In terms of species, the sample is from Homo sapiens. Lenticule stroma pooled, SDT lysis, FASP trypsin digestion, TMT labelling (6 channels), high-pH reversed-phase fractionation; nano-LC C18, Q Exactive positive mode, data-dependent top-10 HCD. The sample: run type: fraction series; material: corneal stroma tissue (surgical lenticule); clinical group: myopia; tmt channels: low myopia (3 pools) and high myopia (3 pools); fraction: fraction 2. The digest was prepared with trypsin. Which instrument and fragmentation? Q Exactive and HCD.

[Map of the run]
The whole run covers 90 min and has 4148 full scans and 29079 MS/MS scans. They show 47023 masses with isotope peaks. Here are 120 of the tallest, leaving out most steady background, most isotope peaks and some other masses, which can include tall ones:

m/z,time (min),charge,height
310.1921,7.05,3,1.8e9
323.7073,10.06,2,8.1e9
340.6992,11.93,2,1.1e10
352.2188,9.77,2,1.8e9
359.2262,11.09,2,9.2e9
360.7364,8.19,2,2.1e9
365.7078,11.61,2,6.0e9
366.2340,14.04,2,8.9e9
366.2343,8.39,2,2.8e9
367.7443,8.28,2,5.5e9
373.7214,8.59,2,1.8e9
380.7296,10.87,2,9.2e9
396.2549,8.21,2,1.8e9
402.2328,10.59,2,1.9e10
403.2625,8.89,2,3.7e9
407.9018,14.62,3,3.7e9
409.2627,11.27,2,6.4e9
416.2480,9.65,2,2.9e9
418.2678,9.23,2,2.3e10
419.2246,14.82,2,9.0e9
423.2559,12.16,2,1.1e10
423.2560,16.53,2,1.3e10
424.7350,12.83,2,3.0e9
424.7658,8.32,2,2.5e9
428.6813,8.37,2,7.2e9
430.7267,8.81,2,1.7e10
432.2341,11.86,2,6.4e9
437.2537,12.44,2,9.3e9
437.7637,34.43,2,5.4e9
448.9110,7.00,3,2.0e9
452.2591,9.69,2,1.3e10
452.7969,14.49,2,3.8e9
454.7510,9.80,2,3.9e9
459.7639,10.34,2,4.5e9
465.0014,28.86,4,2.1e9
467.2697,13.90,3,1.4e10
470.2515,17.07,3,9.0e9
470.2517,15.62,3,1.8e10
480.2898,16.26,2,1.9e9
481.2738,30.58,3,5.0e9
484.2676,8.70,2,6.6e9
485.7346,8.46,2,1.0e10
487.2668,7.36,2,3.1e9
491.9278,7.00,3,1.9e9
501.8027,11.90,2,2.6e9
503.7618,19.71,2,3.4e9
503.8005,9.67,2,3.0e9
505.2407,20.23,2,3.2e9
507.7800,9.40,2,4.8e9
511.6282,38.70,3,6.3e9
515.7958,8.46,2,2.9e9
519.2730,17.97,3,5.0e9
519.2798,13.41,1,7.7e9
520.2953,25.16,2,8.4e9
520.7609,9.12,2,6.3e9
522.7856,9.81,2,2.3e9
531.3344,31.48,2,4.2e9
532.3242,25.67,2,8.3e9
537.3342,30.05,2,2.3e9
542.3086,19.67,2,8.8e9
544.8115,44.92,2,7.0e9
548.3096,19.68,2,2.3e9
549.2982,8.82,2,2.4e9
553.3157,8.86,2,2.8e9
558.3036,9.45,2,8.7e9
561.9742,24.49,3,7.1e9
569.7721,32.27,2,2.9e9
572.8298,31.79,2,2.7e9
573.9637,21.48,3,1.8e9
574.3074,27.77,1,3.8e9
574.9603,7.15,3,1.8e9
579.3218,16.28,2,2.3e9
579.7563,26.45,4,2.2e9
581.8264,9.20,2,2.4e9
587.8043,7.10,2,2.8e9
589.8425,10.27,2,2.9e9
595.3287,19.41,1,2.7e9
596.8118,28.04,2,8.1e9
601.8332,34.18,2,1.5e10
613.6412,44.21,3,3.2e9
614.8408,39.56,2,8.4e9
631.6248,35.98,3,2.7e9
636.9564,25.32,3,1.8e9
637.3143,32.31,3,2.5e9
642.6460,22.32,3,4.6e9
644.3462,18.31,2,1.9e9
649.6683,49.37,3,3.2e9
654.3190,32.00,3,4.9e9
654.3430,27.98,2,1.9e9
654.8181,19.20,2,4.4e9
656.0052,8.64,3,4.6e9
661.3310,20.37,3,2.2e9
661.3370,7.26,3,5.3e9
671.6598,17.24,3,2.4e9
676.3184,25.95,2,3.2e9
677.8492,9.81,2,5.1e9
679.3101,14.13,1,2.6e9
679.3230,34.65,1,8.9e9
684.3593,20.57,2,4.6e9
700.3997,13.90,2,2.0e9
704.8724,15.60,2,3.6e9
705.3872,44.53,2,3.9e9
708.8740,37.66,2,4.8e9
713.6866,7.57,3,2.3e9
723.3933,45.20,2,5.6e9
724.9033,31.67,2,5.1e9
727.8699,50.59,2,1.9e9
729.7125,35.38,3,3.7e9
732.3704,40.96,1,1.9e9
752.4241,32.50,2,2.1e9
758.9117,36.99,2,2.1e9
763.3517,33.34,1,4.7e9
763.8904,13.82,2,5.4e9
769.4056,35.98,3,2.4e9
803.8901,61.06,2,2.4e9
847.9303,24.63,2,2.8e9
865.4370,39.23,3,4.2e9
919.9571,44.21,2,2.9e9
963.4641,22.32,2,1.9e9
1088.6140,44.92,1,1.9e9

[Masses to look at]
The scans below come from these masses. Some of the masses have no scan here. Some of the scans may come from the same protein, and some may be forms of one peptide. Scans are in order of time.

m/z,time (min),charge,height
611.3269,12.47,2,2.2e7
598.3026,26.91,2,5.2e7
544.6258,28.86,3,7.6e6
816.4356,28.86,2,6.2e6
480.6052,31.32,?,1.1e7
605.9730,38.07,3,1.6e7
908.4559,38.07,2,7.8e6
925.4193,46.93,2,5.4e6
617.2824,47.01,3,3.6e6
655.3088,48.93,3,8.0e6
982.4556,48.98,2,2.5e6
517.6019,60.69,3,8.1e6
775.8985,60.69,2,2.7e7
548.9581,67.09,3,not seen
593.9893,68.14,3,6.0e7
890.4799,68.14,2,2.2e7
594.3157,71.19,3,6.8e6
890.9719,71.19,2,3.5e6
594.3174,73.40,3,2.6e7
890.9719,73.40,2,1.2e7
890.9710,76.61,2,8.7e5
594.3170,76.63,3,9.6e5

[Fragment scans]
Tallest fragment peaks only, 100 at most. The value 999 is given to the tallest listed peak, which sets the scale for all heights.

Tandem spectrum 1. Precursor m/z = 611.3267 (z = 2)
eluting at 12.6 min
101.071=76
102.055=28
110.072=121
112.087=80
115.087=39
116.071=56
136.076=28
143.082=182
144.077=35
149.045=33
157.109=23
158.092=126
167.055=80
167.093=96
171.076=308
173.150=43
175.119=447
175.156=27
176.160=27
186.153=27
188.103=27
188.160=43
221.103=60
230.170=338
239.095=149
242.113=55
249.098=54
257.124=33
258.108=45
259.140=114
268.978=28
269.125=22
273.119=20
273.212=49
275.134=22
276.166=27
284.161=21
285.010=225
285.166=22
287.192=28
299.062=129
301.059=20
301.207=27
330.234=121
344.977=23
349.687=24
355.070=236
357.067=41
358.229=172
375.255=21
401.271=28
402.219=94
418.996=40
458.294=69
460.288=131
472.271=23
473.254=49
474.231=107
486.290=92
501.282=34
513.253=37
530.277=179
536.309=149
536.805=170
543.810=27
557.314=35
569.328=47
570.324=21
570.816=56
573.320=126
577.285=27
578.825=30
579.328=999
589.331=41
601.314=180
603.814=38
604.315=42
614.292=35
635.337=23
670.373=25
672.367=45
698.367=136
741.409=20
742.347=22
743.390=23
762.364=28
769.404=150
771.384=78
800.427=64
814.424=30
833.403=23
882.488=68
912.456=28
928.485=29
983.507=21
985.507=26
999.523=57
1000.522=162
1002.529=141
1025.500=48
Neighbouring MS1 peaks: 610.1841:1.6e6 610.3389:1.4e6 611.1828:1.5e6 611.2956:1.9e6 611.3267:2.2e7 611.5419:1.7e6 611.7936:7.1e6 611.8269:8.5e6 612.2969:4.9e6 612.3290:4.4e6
Rank 1: (tmt)-QQM(ox)EALTR
P(correct): 99%
Peak annotations: [(101.07, "imm. Q"), (102.06, "imm. E"), (112.09, "imm. R-NH3"), (157.11, "y1-H2O"), (158.09, "y1-NH3"), (175.12, "y1"), (230.17, "tag ion"), (259.14, "y2-NH3"), (276.17, "y2"), (330.23, "a1"), (358.23, "b1"), (458.29, "a2"), (460.29, "y4"), (486.29, "b2"), (569.33, "b3-CH4SO"), (579.33, "precursor-CH4SO++"), (589.33, "y5"), (672.37, "y6-CH4SO"), (698.37, "b4-CH4SO"), (762.36, "b4"), (769.40, "b5-CH4SO"), (800.43, "y7-CH4SO"), (833.40, "b5"), (882.49, "b6-CH4SO"), (928.49, "b6-H2O")]

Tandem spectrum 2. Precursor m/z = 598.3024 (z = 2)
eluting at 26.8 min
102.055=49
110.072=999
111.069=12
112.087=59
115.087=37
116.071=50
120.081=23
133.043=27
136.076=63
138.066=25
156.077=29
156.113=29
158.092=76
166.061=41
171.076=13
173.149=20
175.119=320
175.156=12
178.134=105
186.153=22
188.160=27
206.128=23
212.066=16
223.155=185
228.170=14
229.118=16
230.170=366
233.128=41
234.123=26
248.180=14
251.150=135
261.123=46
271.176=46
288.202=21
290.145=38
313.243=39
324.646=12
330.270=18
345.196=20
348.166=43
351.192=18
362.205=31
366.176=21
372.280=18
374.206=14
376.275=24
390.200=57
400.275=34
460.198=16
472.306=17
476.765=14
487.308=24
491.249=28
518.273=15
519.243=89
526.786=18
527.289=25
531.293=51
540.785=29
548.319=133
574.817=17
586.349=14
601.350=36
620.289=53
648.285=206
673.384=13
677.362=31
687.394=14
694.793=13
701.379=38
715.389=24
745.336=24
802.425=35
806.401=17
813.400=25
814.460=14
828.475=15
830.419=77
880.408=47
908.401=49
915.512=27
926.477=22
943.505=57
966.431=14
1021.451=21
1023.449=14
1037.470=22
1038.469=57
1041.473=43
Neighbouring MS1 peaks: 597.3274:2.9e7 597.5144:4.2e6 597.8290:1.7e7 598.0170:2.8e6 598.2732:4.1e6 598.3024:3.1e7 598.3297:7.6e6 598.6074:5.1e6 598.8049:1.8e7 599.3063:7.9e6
Rank 1: (tmt)-C(cam)EEPYLR
P(correct): 99%
Peak annotations: [(102.06, "imm. E"), (112.09, "imm. R-NH3"), (133.04, "imm. C(cam)"), (136.08, "imm. Y"), (158.09, "y1-NH3"), (175.12, "y1"), (230.17, "tag ion"), (271.18, "y2-NH3"), (288.20, "y2"), (362.21, "a1"), (374.21, "internal PYL"), (390.20, "b1"), (491.25, "a2"), (519.24, "b2"), (531.29, "y4-NH3"), (548.32, "y4"), (620.29, "a3"), (648.29, "b3"), (677.36, "y5"), (745.34, "b4"), (806.40, "y6"), (880.41, "a5"), (908.40, "b5")]

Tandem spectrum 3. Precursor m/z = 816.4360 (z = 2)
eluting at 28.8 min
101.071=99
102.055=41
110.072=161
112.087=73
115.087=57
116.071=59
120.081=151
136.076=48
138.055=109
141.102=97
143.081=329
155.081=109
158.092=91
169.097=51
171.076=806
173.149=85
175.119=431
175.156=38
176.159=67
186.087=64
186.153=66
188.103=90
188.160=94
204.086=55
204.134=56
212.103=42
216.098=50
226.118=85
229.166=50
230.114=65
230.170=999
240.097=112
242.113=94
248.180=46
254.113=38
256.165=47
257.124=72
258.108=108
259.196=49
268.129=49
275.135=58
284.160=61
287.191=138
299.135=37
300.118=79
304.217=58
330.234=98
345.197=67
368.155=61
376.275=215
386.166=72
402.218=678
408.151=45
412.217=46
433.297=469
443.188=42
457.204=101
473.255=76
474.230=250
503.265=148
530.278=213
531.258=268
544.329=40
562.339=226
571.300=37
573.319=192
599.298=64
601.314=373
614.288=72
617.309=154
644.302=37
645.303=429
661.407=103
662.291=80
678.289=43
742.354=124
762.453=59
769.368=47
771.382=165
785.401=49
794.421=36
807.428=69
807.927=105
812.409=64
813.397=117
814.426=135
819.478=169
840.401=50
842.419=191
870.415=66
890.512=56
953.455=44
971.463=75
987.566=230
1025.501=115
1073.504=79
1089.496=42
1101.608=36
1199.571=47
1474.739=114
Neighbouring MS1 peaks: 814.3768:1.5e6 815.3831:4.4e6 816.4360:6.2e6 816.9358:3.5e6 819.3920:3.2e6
Rank 1: (tmt)-GDENPAGTVEGK(tmt)
P(correct): 99%
Peak annotations: [(102.06, "imm. E"), (212.10, "internal AGT-H2O"), (226.12, "internal PAG"), (230.11, "internal AGT"), (230.17, "tag ion"), (259.20, "a1"), (287.19, "b1"), (376.28, "y1"), (402.22, "b2"), (433.30, "y2"), (503.27, "a3"), (531.26, "b3"), (544.33, "y3-H2O"), (562.34, "y3"), (617.31, "a4"), (645.30, "b4"), (661.41, "y4"), (742.35, "b5"), (762.45, "y5"), (785.40, "a6"), (807.43, "precursor-H2O++"), (807.93, "precursor-NH3++"), (813.40, "b6"), (819.48, "y6"), (842.42, "a7"), (870.42, "b7"), (890.51, "y7"), (953.46, "b8-H2O"), (971.46, "b8"), (987.57, "y8"), (1101.61, "y9"), (1199.57, "b10")]

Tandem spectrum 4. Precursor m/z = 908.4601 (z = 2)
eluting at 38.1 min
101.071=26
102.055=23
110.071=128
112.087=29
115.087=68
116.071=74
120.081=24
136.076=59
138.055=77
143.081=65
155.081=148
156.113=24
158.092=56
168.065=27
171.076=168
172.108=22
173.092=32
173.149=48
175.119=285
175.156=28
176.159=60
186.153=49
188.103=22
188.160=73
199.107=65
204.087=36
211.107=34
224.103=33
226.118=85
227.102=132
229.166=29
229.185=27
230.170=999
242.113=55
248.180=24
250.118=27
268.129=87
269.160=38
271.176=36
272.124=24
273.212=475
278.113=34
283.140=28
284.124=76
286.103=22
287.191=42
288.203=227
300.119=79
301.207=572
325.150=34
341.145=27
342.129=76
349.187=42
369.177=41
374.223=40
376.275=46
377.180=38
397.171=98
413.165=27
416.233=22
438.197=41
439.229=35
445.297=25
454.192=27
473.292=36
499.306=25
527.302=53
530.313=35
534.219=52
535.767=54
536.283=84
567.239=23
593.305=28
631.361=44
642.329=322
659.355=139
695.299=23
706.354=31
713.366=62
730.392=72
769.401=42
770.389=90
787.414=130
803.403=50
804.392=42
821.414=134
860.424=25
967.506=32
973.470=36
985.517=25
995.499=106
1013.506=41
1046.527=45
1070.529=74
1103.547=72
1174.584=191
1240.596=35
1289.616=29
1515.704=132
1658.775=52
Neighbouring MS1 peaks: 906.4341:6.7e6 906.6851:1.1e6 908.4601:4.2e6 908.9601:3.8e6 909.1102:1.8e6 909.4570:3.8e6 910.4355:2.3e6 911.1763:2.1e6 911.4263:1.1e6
Rank 1: (tmt)-APEDAGPQPGSYEIR
P(correct): 99%
Peak annotations: [(101.07, "imm. Q"), (102.06, "imm. E"), (112.09, "imm. R-NH3"), (136.08, "imm. Y"), (158.09, "y1-NH3"), (175.12, "y1"), (224.10, "internal PGS-H2O"), (226.12, "internal AGP"), (230.17, "tag ion"), (242.11, "internal PGS"), (271.18, "y2-NH3"), (273.21, "a1"), (283.14, "internal GPQ"), (288.20, "y2"), (301.21, "b1"), (341.15, "internal DAGP"), (342.13, "internal PED"), (413.17, "internal PEDA"), (499.31, "a3"), (527.30, "b3"), (534.22, "internal PGSYE"), (567.24, "internal PEDAGP"), (642.33, "b4"), (706.35, "y6-H2O"), (713.37, "b5"), (770.39, "b6"), (803.40, "y7-H2O"), (804.39, "y7-NH3"), (821.41, "y7"), (967.51, "a8"), (995.50, "b8"), (1046.53, "y9"), (1103.55, "y10"), (1174.58, "y11"), (1289.62, "y12"), (1515.70, "y14")]

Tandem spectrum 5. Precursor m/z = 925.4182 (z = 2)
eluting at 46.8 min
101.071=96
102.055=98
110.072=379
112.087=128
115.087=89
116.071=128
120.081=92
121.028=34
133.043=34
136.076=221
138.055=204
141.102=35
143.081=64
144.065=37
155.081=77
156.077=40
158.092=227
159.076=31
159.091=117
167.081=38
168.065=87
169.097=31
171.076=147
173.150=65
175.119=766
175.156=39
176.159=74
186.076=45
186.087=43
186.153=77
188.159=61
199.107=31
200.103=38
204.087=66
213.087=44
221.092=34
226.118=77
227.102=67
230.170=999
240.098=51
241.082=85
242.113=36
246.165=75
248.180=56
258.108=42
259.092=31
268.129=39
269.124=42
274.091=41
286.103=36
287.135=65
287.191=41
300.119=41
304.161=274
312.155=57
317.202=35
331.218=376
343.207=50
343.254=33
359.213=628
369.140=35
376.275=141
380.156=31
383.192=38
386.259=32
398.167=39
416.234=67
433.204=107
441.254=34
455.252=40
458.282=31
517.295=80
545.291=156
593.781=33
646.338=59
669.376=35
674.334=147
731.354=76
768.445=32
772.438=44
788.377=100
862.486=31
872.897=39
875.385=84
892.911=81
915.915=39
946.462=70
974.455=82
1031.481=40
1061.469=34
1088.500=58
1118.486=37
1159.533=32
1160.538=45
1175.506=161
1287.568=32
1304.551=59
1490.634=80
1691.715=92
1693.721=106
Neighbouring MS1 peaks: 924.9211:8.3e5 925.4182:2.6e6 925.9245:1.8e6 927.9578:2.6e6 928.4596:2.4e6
Rank 1: (tmt)-EWEGGWGGAQEEER as its M+1 isotope
P(correct): 99%
Peak annotations: [(101.07, "imm. Q"), (102.06, "imm. E"), (112.09, "imm. R-NH3"), (158.09, "y1-NH3"), (159.09, "imm. W"), (175.12, "y1"), (186.09, "internal GGA"), (200.10, "internal AQ"), (230.17, "tag ion"), (240.10, "internal QE-H2O"), (241.08, "internal EE-H2O"), (258.11, "internal QE"), (259.09, "internal EE"), (287.14, "y2-NH3"), (304.16, "y2"), (331.22, "a1"), (359.21, "b1"), (433.20, "y3"), (517.30, "a2"), (545.29, "b2"), (646.34, "a3"), (674.33, "b3"), (731.35, "b4"), (788.38, "b5"), (875.39, "y8"), (915.92, "precursor-H2O++"), (946.46, "a6"), (974.46, "b6"), (1031.48, "b7"), (1061.47, "y9"), (1088.50, "b8"), (1118.49, "y10"), (1159.53, "b9"), (1160.54, "b9 isotope"), (1175.51, "y11"), (1304.55, "y12"), (1490.63, "y13")]

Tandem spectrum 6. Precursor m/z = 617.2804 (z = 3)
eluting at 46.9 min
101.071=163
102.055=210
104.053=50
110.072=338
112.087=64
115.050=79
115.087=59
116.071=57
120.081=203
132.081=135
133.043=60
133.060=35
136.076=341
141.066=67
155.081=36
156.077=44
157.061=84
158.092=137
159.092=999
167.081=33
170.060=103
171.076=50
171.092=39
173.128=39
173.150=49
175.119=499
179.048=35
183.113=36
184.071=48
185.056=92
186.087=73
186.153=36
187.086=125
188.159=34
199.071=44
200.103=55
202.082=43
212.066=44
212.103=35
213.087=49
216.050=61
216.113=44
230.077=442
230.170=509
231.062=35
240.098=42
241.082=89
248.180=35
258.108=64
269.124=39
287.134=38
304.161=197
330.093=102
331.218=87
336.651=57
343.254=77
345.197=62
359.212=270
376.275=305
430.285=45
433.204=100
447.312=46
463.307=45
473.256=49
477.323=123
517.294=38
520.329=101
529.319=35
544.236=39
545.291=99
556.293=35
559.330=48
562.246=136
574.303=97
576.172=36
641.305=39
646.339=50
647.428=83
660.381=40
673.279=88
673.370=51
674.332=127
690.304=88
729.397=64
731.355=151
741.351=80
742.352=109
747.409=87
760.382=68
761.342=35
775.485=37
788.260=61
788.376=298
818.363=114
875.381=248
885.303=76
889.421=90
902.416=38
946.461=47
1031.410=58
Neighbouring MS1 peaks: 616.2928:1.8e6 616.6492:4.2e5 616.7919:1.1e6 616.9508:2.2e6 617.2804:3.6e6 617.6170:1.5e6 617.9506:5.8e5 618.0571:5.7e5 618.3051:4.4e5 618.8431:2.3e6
Rank 1: (tmt)-EWEGGWGGAQEEER as its M+1 isotope
P(correct): 90%
Peak annotations: [(101.07, "imm. Q"), (102.06, "imm. E"), (112.09, "imm. R-NH3"), (158.09, "y1-NH3"), (159.09, "imm. W"), (175.12, "y1"), (186.09, "internal GGA"), (230.17, "tag ion"), (287.13, "y2-NH3"), (304.16, "y2"), (331.22, "a1"), (336.65, "y5-H2O++"), (359.21, "b1"), (433.20, "y3"), (517.29, "a2"), (544.24, "y4-H2O"), (545.29, "b2"), (562.25, "y4"), (646.34, "a3"), (673.28, "y5-NH3"), (674.33, "b3"), (690.30, "y5"), (731.36, "b4"), (760.38, "a5"), (761.34, "y6"), (788.38, "b5"), (818.36, "y7"), (875.38, "y8")]

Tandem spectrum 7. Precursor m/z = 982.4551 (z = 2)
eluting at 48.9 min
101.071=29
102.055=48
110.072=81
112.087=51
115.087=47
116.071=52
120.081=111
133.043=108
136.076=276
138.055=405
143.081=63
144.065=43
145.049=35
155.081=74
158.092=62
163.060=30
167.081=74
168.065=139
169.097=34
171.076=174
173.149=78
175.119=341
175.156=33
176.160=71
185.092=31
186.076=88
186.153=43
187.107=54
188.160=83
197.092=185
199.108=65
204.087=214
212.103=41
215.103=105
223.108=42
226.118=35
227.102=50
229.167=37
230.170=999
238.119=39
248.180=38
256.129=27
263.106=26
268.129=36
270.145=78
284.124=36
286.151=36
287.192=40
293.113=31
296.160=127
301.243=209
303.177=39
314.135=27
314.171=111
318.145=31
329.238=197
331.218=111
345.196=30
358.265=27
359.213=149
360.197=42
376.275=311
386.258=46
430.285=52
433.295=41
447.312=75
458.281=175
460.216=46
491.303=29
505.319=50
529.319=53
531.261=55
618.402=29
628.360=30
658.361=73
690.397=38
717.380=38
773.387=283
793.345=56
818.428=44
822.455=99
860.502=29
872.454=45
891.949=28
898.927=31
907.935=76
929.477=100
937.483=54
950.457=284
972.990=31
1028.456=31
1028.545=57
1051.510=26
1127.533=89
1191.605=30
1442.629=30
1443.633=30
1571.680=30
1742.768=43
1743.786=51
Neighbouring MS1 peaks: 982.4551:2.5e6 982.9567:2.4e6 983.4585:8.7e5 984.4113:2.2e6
Rank 1: (tmt)-VEAEDVGVYYC(cam)M(ox)QR
P(correct): 99%
Peak annotations: [(101.07, "imm. Q"), (102.06, "imm. E"), (112.09, "imm. R-NH3"), (133.04, "imm. C(cam)"), (136.08, "imm. Y"), (158.09, "y1-NH3"), (175.12, "y1"), (230.17, "tag ion"), (286.15, "y2-NH3"), (301.24, "a1"), (303.18, "y2"), (329.24, "b1"), (430.29, "a2"), (458.28, "b2"), (529.32, "b3"), (658.36, "b4"), (773.39, "b5"), (872.45, "b6"), (929.48, "b7"), (950.46, "precursor-CH4SO++"), (1028.46, "y8-CH4SO"), (1028.55, "b8"), (1127.53, "y9-CH4SO"), (1191.61, "b9"), (1442.63, "y12-CH4SO"), (1443.63, "y12-CH4SO isotope"), (1571.68, "y13-CH4SO")]

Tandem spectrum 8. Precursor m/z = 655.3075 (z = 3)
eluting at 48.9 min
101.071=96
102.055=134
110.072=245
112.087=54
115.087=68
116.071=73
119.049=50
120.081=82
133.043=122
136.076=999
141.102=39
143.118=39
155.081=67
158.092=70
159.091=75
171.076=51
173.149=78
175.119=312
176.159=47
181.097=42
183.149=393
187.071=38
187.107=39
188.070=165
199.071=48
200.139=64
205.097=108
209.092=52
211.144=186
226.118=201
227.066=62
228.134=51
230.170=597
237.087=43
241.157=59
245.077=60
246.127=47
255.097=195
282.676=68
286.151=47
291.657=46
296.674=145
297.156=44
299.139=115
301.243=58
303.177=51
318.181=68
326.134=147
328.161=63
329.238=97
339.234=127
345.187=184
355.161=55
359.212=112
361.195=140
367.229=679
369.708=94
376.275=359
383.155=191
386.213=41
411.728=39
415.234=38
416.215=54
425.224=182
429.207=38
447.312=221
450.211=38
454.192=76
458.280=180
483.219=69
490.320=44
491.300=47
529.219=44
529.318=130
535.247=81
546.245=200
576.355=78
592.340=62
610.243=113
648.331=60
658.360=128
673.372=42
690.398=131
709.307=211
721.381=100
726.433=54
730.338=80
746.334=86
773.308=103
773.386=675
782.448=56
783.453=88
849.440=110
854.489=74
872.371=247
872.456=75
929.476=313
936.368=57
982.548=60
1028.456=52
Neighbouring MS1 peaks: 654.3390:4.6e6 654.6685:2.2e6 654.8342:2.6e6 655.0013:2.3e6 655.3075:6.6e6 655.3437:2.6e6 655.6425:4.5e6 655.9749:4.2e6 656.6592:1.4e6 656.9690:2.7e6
Same neutral mass as scan 7, at another charge and at about the same time. Shared peaks include scan 7's b2, b3, b4, b5, b6, b7, y1 and y2.
Rank 1: (tmt)-VEAEDVGVYYC(cam)M(ox)QR
P(correct): 99%
Peak annotations: [(101.07, "imm. Q"), (102.06, "imm. E"), (112.09, "imm. R-NH3"), (133.04, "imm. C(cam)"), (136.08, "imm. Y"), (158.09, "y1-NH3"), (175.12, "y1"), (230.17, "tag ion"), (286.15, "y2-NH3"), (301.24, "a1"), (303.18, "y2"), (329.24, "b1"), (386.21, "y3-CH4SO"), (450.21, "y3"), (458.28, "b2"), (483.22, "internal GVYY"), (529.32, "b3"), (546.25, "y4-CH4SO"), (610.24, "y4"), (658.36, "b4"), (709.31, "y5-CH4SO"), (773.31, "y5"), (773.39, "b5"), (872.37, "y6-CH4SO"), (872.46, "b6"), (929.48, "b7"), (936.37, "y6"), (1028.46, "y8-CH4SO")]

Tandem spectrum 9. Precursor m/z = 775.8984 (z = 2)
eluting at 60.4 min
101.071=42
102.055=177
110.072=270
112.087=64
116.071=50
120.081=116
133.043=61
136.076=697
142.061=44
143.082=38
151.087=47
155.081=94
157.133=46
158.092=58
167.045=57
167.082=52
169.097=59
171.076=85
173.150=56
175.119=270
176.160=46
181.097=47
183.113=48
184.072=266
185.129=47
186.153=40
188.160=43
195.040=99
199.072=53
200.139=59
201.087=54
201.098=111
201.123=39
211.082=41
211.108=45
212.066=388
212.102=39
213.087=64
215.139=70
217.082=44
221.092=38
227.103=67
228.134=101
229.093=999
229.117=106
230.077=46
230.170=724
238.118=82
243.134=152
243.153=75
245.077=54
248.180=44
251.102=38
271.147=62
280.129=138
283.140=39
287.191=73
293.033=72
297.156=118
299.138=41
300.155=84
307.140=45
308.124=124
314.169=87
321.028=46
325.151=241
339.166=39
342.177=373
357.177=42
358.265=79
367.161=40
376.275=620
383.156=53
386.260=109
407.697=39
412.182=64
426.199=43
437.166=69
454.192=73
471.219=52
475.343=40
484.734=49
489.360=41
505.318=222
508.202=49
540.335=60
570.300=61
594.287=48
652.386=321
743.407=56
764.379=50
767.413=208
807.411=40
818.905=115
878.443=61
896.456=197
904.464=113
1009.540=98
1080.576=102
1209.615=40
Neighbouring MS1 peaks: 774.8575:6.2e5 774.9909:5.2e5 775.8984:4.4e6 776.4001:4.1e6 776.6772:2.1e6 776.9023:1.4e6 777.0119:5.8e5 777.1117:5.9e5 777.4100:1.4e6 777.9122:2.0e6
Rank 1: NNLEALEDFEK(tmt)
P(correct): 99%
Peak annotations: [(102.06, "imm. E"), (120.08, "imm. F"), (201.10, "a2"), (211.08, "b2-H2O"), (212.07, "b2-NH3"), (229.09, "b2"), (230.17, "tag ion"), (314.17, "internal LEA"), (325.15, "b3-NH3"), (339.17, "internal NLE-H2O"), (342.18, "b3"), (357.18, "internal NLE"), (358.27, "y1-H2O"), (376.28, "y1"), (454.19, "b4-NH3"), (471.22, "b4"), (505.32, "y2"), (652.39, "y3"), (767.41, "y4"), (878.44, "y5-H2O"), (896.46, "y5"), (1009.54, "y6"), (1080.58, "y7"), (1209.62, "y8")]

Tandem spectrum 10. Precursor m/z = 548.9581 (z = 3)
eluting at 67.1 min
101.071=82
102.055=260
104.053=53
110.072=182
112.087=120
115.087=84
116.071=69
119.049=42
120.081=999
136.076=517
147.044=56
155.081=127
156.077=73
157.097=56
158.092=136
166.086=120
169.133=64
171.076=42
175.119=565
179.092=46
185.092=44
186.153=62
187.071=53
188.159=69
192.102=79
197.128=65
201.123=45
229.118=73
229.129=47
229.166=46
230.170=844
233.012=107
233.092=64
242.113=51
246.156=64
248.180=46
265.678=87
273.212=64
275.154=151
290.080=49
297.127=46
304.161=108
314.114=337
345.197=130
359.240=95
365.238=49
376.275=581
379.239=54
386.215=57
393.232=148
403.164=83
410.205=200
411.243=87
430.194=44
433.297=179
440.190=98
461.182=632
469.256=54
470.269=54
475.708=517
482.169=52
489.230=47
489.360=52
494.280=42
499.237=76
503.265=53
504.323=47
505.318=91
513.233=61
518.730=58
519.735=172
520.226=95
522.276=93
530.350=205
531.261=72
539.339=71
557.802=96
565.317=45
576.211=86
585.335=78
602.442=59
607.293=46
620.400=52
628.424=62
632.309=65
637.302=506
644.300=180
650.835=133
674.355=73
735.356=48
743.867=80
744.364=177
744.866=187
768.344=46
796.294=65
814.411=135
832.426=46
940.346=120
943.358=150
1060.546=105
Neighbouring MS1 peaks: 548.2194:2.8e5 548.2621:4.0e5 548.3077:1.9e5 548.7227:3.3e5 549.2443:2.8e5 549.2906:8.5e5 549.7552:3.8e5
Rank 1: no peptide assigned

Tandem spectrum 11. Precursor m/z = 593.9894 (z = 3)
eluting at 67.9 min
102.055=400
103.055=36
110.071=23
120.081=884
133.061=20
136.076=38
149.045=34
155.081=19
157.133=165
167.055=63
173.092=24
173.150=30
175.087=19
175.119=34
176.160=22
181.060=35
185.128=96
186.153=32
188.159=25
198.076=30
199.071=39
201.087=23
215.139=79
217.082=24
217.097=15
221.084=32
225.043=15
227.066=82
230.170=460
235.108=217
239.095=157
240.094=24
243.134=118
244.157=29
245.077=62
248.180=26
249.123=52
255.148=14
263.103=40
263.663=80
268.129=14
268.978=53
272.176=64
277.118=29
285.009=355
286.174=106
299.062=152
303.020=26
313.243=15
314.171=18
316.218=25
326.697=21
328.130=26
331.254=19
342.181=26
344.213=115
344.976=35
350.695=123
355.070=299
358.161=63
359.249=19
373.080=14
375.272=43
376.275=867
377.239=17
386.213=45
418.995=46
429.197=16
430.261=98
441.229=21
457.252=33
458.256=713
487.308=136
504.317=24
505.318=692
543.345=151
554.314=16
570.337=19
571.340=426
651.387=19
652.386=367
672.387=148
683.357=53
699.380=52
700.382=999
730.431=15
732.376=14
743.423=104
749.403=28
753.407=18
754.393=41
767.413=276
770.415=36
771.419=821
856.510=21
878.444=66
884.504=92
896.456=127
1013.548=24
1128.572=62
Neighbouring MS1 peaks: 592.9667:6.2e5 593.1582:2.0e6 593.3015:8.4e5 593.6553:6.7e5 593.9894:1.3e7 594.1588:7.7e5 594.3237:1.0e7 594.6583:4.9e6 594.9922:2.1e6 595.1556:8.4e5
Relative to scan 9, this peptide measures about 229.16 Da heavier. The peaks in common include scan 9's y1, y2, y3, y4 and y5. Shifted by that mass: scan 9's b2 to 458.26, b3 to 571.34, b4 to 700.38.
Rank 1: (tmt)-NNLEALEDFEK(tmt)
P(correct): 99%
Peak annotations: [(102.06, "imm. E"), (120.08, "imm. F"), (157.13, "internal AL-CO"), (173.09, "internal EA-CO"), (185.13, "internal AL"), (201.09, "internal EA"), (215.14, "internal LE-CO"), (217.08, "internal ED-CO"), (227.07, "internal ED-H2O"), (230.17, "tag ion"), (235.11, "internal DF-CO"), (243.13, "internal LE"), (244.16, "y2-H2O++"), (245.08, "internal ED"), (249.12, "internal FE-CO"), (263.10, "internal DF"), (277.12, "internal FE"), (314.17, "internal LEA"), (316.22, "a1"), (326.70, "y3++"), (344.21, "b1"), (358.16, "internal LED"), (359.25, "y1-NH3"), (376.28, "y1"), (429.20, "internal ALED"), (430.26, "a2"), (441.23, "b2-NH3"), (458.26, "b2"), (487.31, "y2-H2O"), (505.32, "y2"), (543.35, "a3"), (554.31, "b3-NH3"), (571.34, "b3"), (652.39, "y3"), (672.39, "a4"), (683.36, "b4-NH3"), (700.38, "b4"), (743.42, "a5"), (749.40, "y4-H2O"), (753.41, "b5-H2O"), (754.39, "b5-NH3"), (767.41, "y4"), (771.42, "b5"), (856.51, "a6"), (878.44, "y5-H2O"), (884.50, "b6"), (896.46, "y5"), (1013.55, "b7"), (1128.57, "b8")]

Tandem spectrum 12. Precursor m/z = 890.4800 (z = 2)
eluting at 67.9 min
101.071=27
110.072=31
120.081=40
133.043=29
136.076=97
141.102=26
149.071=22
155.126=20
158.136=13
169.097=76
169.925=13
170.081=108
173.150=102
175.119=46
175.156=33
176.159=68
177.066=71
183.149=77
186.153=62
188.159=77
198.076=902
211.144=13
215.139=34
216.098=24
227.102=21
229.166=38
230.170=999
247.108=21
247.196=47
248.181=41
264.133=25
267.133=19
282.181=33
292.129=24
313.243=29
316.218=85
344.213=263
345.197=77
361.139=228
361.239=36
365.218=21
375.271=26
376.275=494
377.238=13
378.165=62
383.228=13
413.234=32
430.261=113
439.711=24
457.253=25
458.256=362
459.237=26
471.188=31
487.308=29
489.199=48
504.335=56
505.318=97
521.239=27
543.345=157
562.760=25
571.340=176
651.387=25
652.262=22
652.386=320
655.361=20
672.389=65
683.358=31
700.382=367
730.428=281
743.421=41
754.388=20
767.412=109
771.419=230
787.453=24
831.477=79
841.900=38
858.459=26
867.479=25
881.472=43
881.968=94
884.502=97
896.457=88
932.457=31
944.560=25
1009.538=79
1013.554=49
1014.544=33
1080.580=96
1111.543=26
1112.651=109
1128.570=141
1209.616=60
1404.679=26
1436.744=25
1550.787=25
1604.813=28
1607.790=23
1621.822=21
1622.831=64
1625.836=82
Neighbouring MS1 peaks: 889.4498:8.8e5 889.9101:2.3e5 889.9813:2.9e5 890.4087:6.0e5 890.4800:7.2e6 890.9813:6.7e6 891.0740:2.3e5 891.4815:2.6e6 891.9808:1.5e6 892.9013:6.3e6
The same neutral mass as scan 11, at another charge and at about the same time. The peaks in common include that scan's b6, b7, b8, y1, y2, y3, y4 and y5.
Rank 1: (tmt)-NNLEALEDFEK(tmt)
P(correct): 99%
Peak annotations: [(120.08, "imm. F"), (230.17, "tag ion"), (316.22, "a1"), (344.21, "b1"), (376.28, "y1"), (430.26, "a2"), (458.26, "b2"), (487.31, "y2-H2O"), (505.32, "y2"), (543.35, "a3"), (571.34, "b3"), (652.39, "y3"), (672.39, "a4"), (683.36, "b4-NH3"), (700.38, "b4"), (743.42, "a5"), (754.39, "b5-NH3"), (767.41, "y4"), (771.42, "b5"), (867.48, "b6-NH3"), (881.47, "precursor-H2O++"), (881.97, "precursor-NH3++"), (884.50, "b6"), (896.46, "y5"), (1009.54, "y6"), (1013.55, "b7"), (1080.58, "y7"), (1111.54, "b8-NH3"), (1128.57, "b8"), (1209.62, "y8"), (1404.68, "b10"), (1436.74, "y10")]

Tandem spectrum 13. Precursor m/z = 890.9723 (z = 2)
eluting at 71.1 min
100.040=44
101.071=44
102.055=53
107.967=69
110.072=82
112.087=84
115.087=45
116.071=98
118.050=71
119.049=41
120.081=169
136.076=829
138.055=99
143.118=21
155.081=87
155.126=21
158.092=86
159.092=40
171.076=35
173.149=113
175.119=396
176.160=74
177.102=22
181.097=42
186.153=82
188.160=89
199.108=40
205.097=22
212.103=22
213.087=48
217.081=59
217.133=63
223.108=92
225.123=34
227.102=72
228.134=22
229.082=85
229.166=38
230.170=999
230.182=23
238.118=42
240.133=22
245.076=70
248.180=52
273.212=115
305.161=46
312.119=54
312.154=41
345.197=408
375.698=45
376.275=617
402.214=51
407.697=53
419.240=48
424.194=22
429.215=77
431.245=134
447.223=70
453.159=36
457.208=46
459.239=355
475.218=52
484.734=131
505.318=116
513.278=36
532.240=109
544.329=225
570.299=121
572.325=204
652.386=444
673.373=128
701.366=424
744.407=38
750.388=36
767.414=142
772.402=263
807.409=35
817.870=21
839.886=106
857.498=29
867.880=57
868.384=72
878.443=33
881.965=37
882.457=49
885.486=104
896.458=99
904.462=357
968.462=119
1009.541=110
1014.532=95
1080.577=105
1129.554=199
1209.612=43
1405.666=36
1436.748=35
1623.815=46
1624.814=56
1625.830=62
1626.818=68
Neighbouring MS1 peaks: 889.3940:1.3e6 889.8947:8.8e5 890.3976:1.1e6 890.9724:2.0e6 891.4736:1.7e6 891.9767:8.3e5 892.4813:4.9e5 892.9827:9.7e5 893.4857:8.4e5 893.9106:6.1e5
Relative to scan 11, the neutral mass is about 0.98 Da heavier. Recurring here: scan 11's y1, y2, y3, y4 and y5. Shifted by that mass: that scan's b1 to 345.20, b2 to 459.24, b3 to 572.33, b4 to 701.37, b5 to 772.40.
Rank 1: (tmt)-N(deam)NLEALEDFEK(tmt)
P(correct): 99%
Peak annotations: [(102.06, "imm. E"), (120.08, "imm. F"), (230.17, "tag ion"), (345.20, "b1"), (376.28, "y1"), (431.25, "a2"), (459.24, "b2"), (505.32, "y2"), (544.33, "a3"), (572.33, "b3"), (652.39, "y3"), (673.37, "a4"), (701.37, "b4"), (744.41, "a5"), (750.39, "y4-NH3"), (767.41, "y4"), (772.40, "b5"), (857.50, "a6"), (878.44, "y5-H2O"), (881.97, "precursor-H2O++"), (882.46, "precursor-NH3++"), (885.49, "b6"), (896.46, "y5"), (1009.54, "y6"), (1014.53, "b7"), (1080.58, "y7"), (1129.55, "b8"), (1209.61, "y8"), (1405.67, "b10"), (1436.75, "y10")]

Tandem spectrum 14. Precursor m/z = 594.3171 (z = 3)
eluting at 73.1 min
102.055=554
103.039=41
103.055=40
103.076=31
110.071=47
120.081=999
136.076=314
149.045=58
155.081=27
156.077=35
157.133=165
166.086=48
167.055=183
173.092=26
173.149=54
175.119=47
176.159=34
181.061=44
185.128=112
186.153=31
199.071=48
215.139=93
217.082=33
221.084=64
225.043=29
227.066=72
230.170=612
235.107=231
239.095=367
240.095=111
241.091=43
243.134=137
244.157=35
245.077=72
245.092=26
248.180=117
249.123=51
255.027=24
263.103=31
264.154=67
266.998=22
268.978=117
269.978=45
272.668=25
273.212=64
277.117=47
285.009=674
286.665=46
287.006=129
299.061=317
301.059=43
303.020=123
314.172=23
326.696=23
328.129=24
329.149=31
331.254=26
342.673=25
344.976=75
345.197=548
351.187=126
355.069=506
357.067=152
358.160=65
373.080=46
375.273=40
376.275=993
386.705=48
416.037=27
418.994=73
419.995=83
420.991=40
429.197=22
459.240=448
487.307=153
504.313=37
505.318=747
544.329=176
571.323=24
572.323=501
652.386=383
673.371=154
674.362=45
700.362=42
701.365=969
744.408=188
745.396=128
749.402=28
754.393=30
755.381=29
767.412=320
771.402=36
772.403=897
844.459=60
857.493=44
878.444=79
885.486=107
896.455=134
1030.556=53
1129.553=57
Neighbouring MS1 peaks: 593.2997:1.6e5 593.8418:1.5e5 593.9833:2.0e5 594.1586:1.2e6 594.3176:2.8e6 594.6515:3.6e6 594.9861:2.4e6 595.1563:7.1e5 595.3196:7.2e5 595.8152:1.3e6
Same neutral mass as scan 13, in a different charge state, but 2 min later. The peaks in common include that scan's b5, b6, b8, y1, y2, y3, y4 and y5.
Rank 1: (tmt)-N(deam)NLEALEDFEK(tmt)
P(correct): 98%
Peak annotations: [(102.06, "imm. E"), (120.08, "imm. F"), (157.13, "internal AL-CO"), (185.13, "internal AL"), (215.14, "internal LE-CO"), (217.08, "internal ED-CO"), (227.07, "internal ED-H2O"), (230.17, "tag ion"), (235.11, "internal DF-CO"), (243.13, "internal LE"), (244.16, "y2-H2O++"), (245.08, "internal ED"), (249.12, "internal FE-CO"), (263.10, "internal DF"), (277.12, "internal FE"), (314.17, "internal LEA"), (326.70, "y3++"), (345.20, "b1"), (358.16, "internal LED"), (376.28, "y1"), (429.20, "internal ALED"), (459.24, "b2"), (487.31, "y2-H2O"), (505.32, "y2"), (544.33, "a3"), (572.32, "b3"), (652.39, "y3"), (673.37, "a4"), (701.37, "b4"), (744.41, "a5"), (749.40, "y4-H2O"), (754.39, "b5-H2O"), (755.38, "b5-NH3"), (767.41, "y4"), (772.40, "b5"), (857.49, "a6"), (878.44, "y5-H2O"), (885.49, "b6"), (896.46, "y5"), (1129.55, "b8")]

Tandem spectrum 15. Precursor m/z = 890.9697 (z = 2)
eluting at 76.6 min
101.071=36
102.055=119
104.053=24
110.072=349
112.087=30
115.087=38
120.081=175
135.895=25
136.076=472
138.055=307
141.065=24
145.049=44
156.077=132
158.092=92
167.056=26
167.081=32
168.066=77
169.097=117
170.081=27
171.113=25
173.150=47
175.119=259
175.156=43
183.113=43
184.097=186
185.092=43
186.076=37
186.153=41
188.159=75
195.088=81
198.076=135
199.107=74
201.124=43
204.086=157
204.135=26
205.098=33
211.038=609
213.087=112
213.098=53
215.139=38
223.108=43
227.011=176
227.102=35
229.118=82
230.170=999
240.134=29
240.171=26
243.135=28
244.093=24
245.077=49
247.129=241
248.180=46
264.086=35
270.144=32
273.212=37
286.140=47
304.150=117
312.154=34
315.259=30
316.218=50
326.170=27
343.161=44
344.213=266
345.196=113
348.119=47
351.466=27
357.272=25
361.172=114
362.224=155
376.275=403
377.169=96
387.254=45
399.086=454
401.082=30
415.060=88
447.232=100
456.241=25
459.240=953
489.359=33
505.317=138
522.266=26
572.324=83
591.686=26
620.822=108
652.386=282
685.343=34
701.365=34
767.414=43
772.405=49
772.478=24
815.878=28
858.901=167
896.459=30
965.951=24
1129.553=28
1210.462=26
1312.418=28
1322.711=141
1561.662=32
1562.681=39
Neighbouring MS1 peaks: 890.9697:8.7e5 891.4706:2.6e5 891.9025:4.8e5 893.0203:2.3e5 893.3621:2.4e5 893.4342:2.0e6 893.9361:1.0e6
Same neutral mass as scan 14, in a different charge state, but 4 min later. A modification may sit on another residue here, which would move the fragments between the two sites. Shared peaks include scan 14's b4, b5, b8, y1, y2, y3, y4 and y5.
Rank 1: (tmt)-NN(deam)LEALEDFEK(tmt)
P(correct): 90%
Next best: (tmt)-N(deam)NLEALEDFEK(tmt) (5%)
These differ only in where the modification sits.
Peak annotations for the leading candidate: [(102.06, "imm. E"), (120.08, "imm. F"), (230.17, "tag ion"), (316.22, "a1"), (344.21, "b1"), (376.28, "y1"), (459.24, "b2"), (505.32, "y2"), (572.32, "b3"), (652.39, "y3"), (701.37, "b4"), (767.41, "y4"), (772.41, "b5"), (896.46, "y5"), (1129.55, "b8"), (1322.71, "y9")]

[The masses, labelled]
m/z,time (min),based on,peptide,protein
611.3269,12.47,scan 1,(tmt)-QQM(ox)EALTR,CLEC11A
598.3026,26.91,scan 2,(tmt)-C(cam)EEPYLR,FBLN5
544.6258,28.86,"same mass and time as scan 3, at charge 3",(tmt)-GDENPAGTVEGK(tmt),CLEC11A
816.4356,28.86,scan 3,(tmt)-GDENPAGTVEGK(tmt),CLEC11A
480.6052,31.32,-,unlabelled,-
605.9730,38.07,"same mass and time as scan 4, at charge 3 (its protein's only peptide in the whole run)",(tmt)-APEDAGPQPGSYEIR,HEBP2 (rests on one peptide)
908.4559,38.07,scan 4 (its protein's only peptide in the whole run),(tmt)-APEDAGPQPGSYEIR,HEBP2 (rests on one peptide)
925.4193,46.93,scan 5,(tmt)-EWEGGWGGAQEEER as its M+1 isotope,CLEC11A
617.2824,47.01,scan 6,(tmt)-EWEGGWGGAQEEER as its M+1 isotope,CLEC11A
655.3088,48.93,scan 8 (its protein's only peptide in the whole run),(tmt)-VEAEDVGVYYC(cam)M(ox)QR,IGKV2-40 (rests on one peptide)
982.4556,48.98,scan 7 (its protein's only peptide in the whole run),(tmt)-VEAEDVGVYYC(cam)M(ox)QR,IGKV2-40 (rests on one peptide)
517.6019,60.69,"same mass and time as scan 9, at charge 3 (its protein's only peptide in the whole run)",NNLEALEDFEK(tmt),LCN1 (or a close relative) (rests on one peptide)
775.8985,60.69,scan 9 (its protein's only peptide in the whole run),NNLEALEDFEK(tmt),LCN1 (or a close relative) (rests on one peptide)
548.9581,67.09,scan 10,unlabelled,-
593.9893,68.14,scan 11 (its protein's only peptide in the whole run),(tmt)-NNLEALEDFEK(tmt),LCN1 (or a close relative) (rests on one peptide)
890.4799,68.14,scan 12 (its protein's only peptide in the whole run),(tmt)-NNLEALEDFEK(tmt),LCN1 (or a close relative) (rests on one peptide)
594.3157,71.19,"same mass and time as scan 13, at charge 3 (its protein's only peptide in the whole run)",(tmt)-N(deam)NLEALEDFEK(tmt),LCN1 (or a close relative) (rests on one peptide)
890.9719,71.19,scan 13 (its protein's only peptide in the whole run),(tmt)-N(deam)NLEALEDFEK(tmt),LCN1 (or a close relative) (rests on one peptide)
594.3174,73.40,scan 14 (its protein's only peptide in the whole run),(tmt)-N(deam)NLEALEDFEK(tmt),LCN1 (or a close relative) (rests on one peptide)
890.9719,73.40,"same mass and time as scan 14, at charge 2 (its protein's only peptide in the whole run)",(tmt)-N(deam)NLEALEDFEK(tmt),LCN1 (or a close relative) (rests on one peptide)
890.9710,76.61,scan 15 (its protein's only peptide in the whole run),(tmt)-NN(deam)LEALEDFEK(tmt) (site uncertain),LCN1 (or a close relative) (rests on one peptide)
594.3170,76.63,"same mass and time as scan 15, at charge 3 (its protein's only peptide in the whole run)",(tmt)-NN(deam)LEALEDFEK(tmt) (site uncertain),LCN1 (or a close relative) (rests on one peptide)

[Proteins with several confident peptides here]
- Scans 1, 3, 5 and 6: 3 peptides of C-type lectin domain family 11 member A (CLEC11A, Q9Y240). These scans cover residues 28-41, 62-73 and 218-225 of its 323 residues.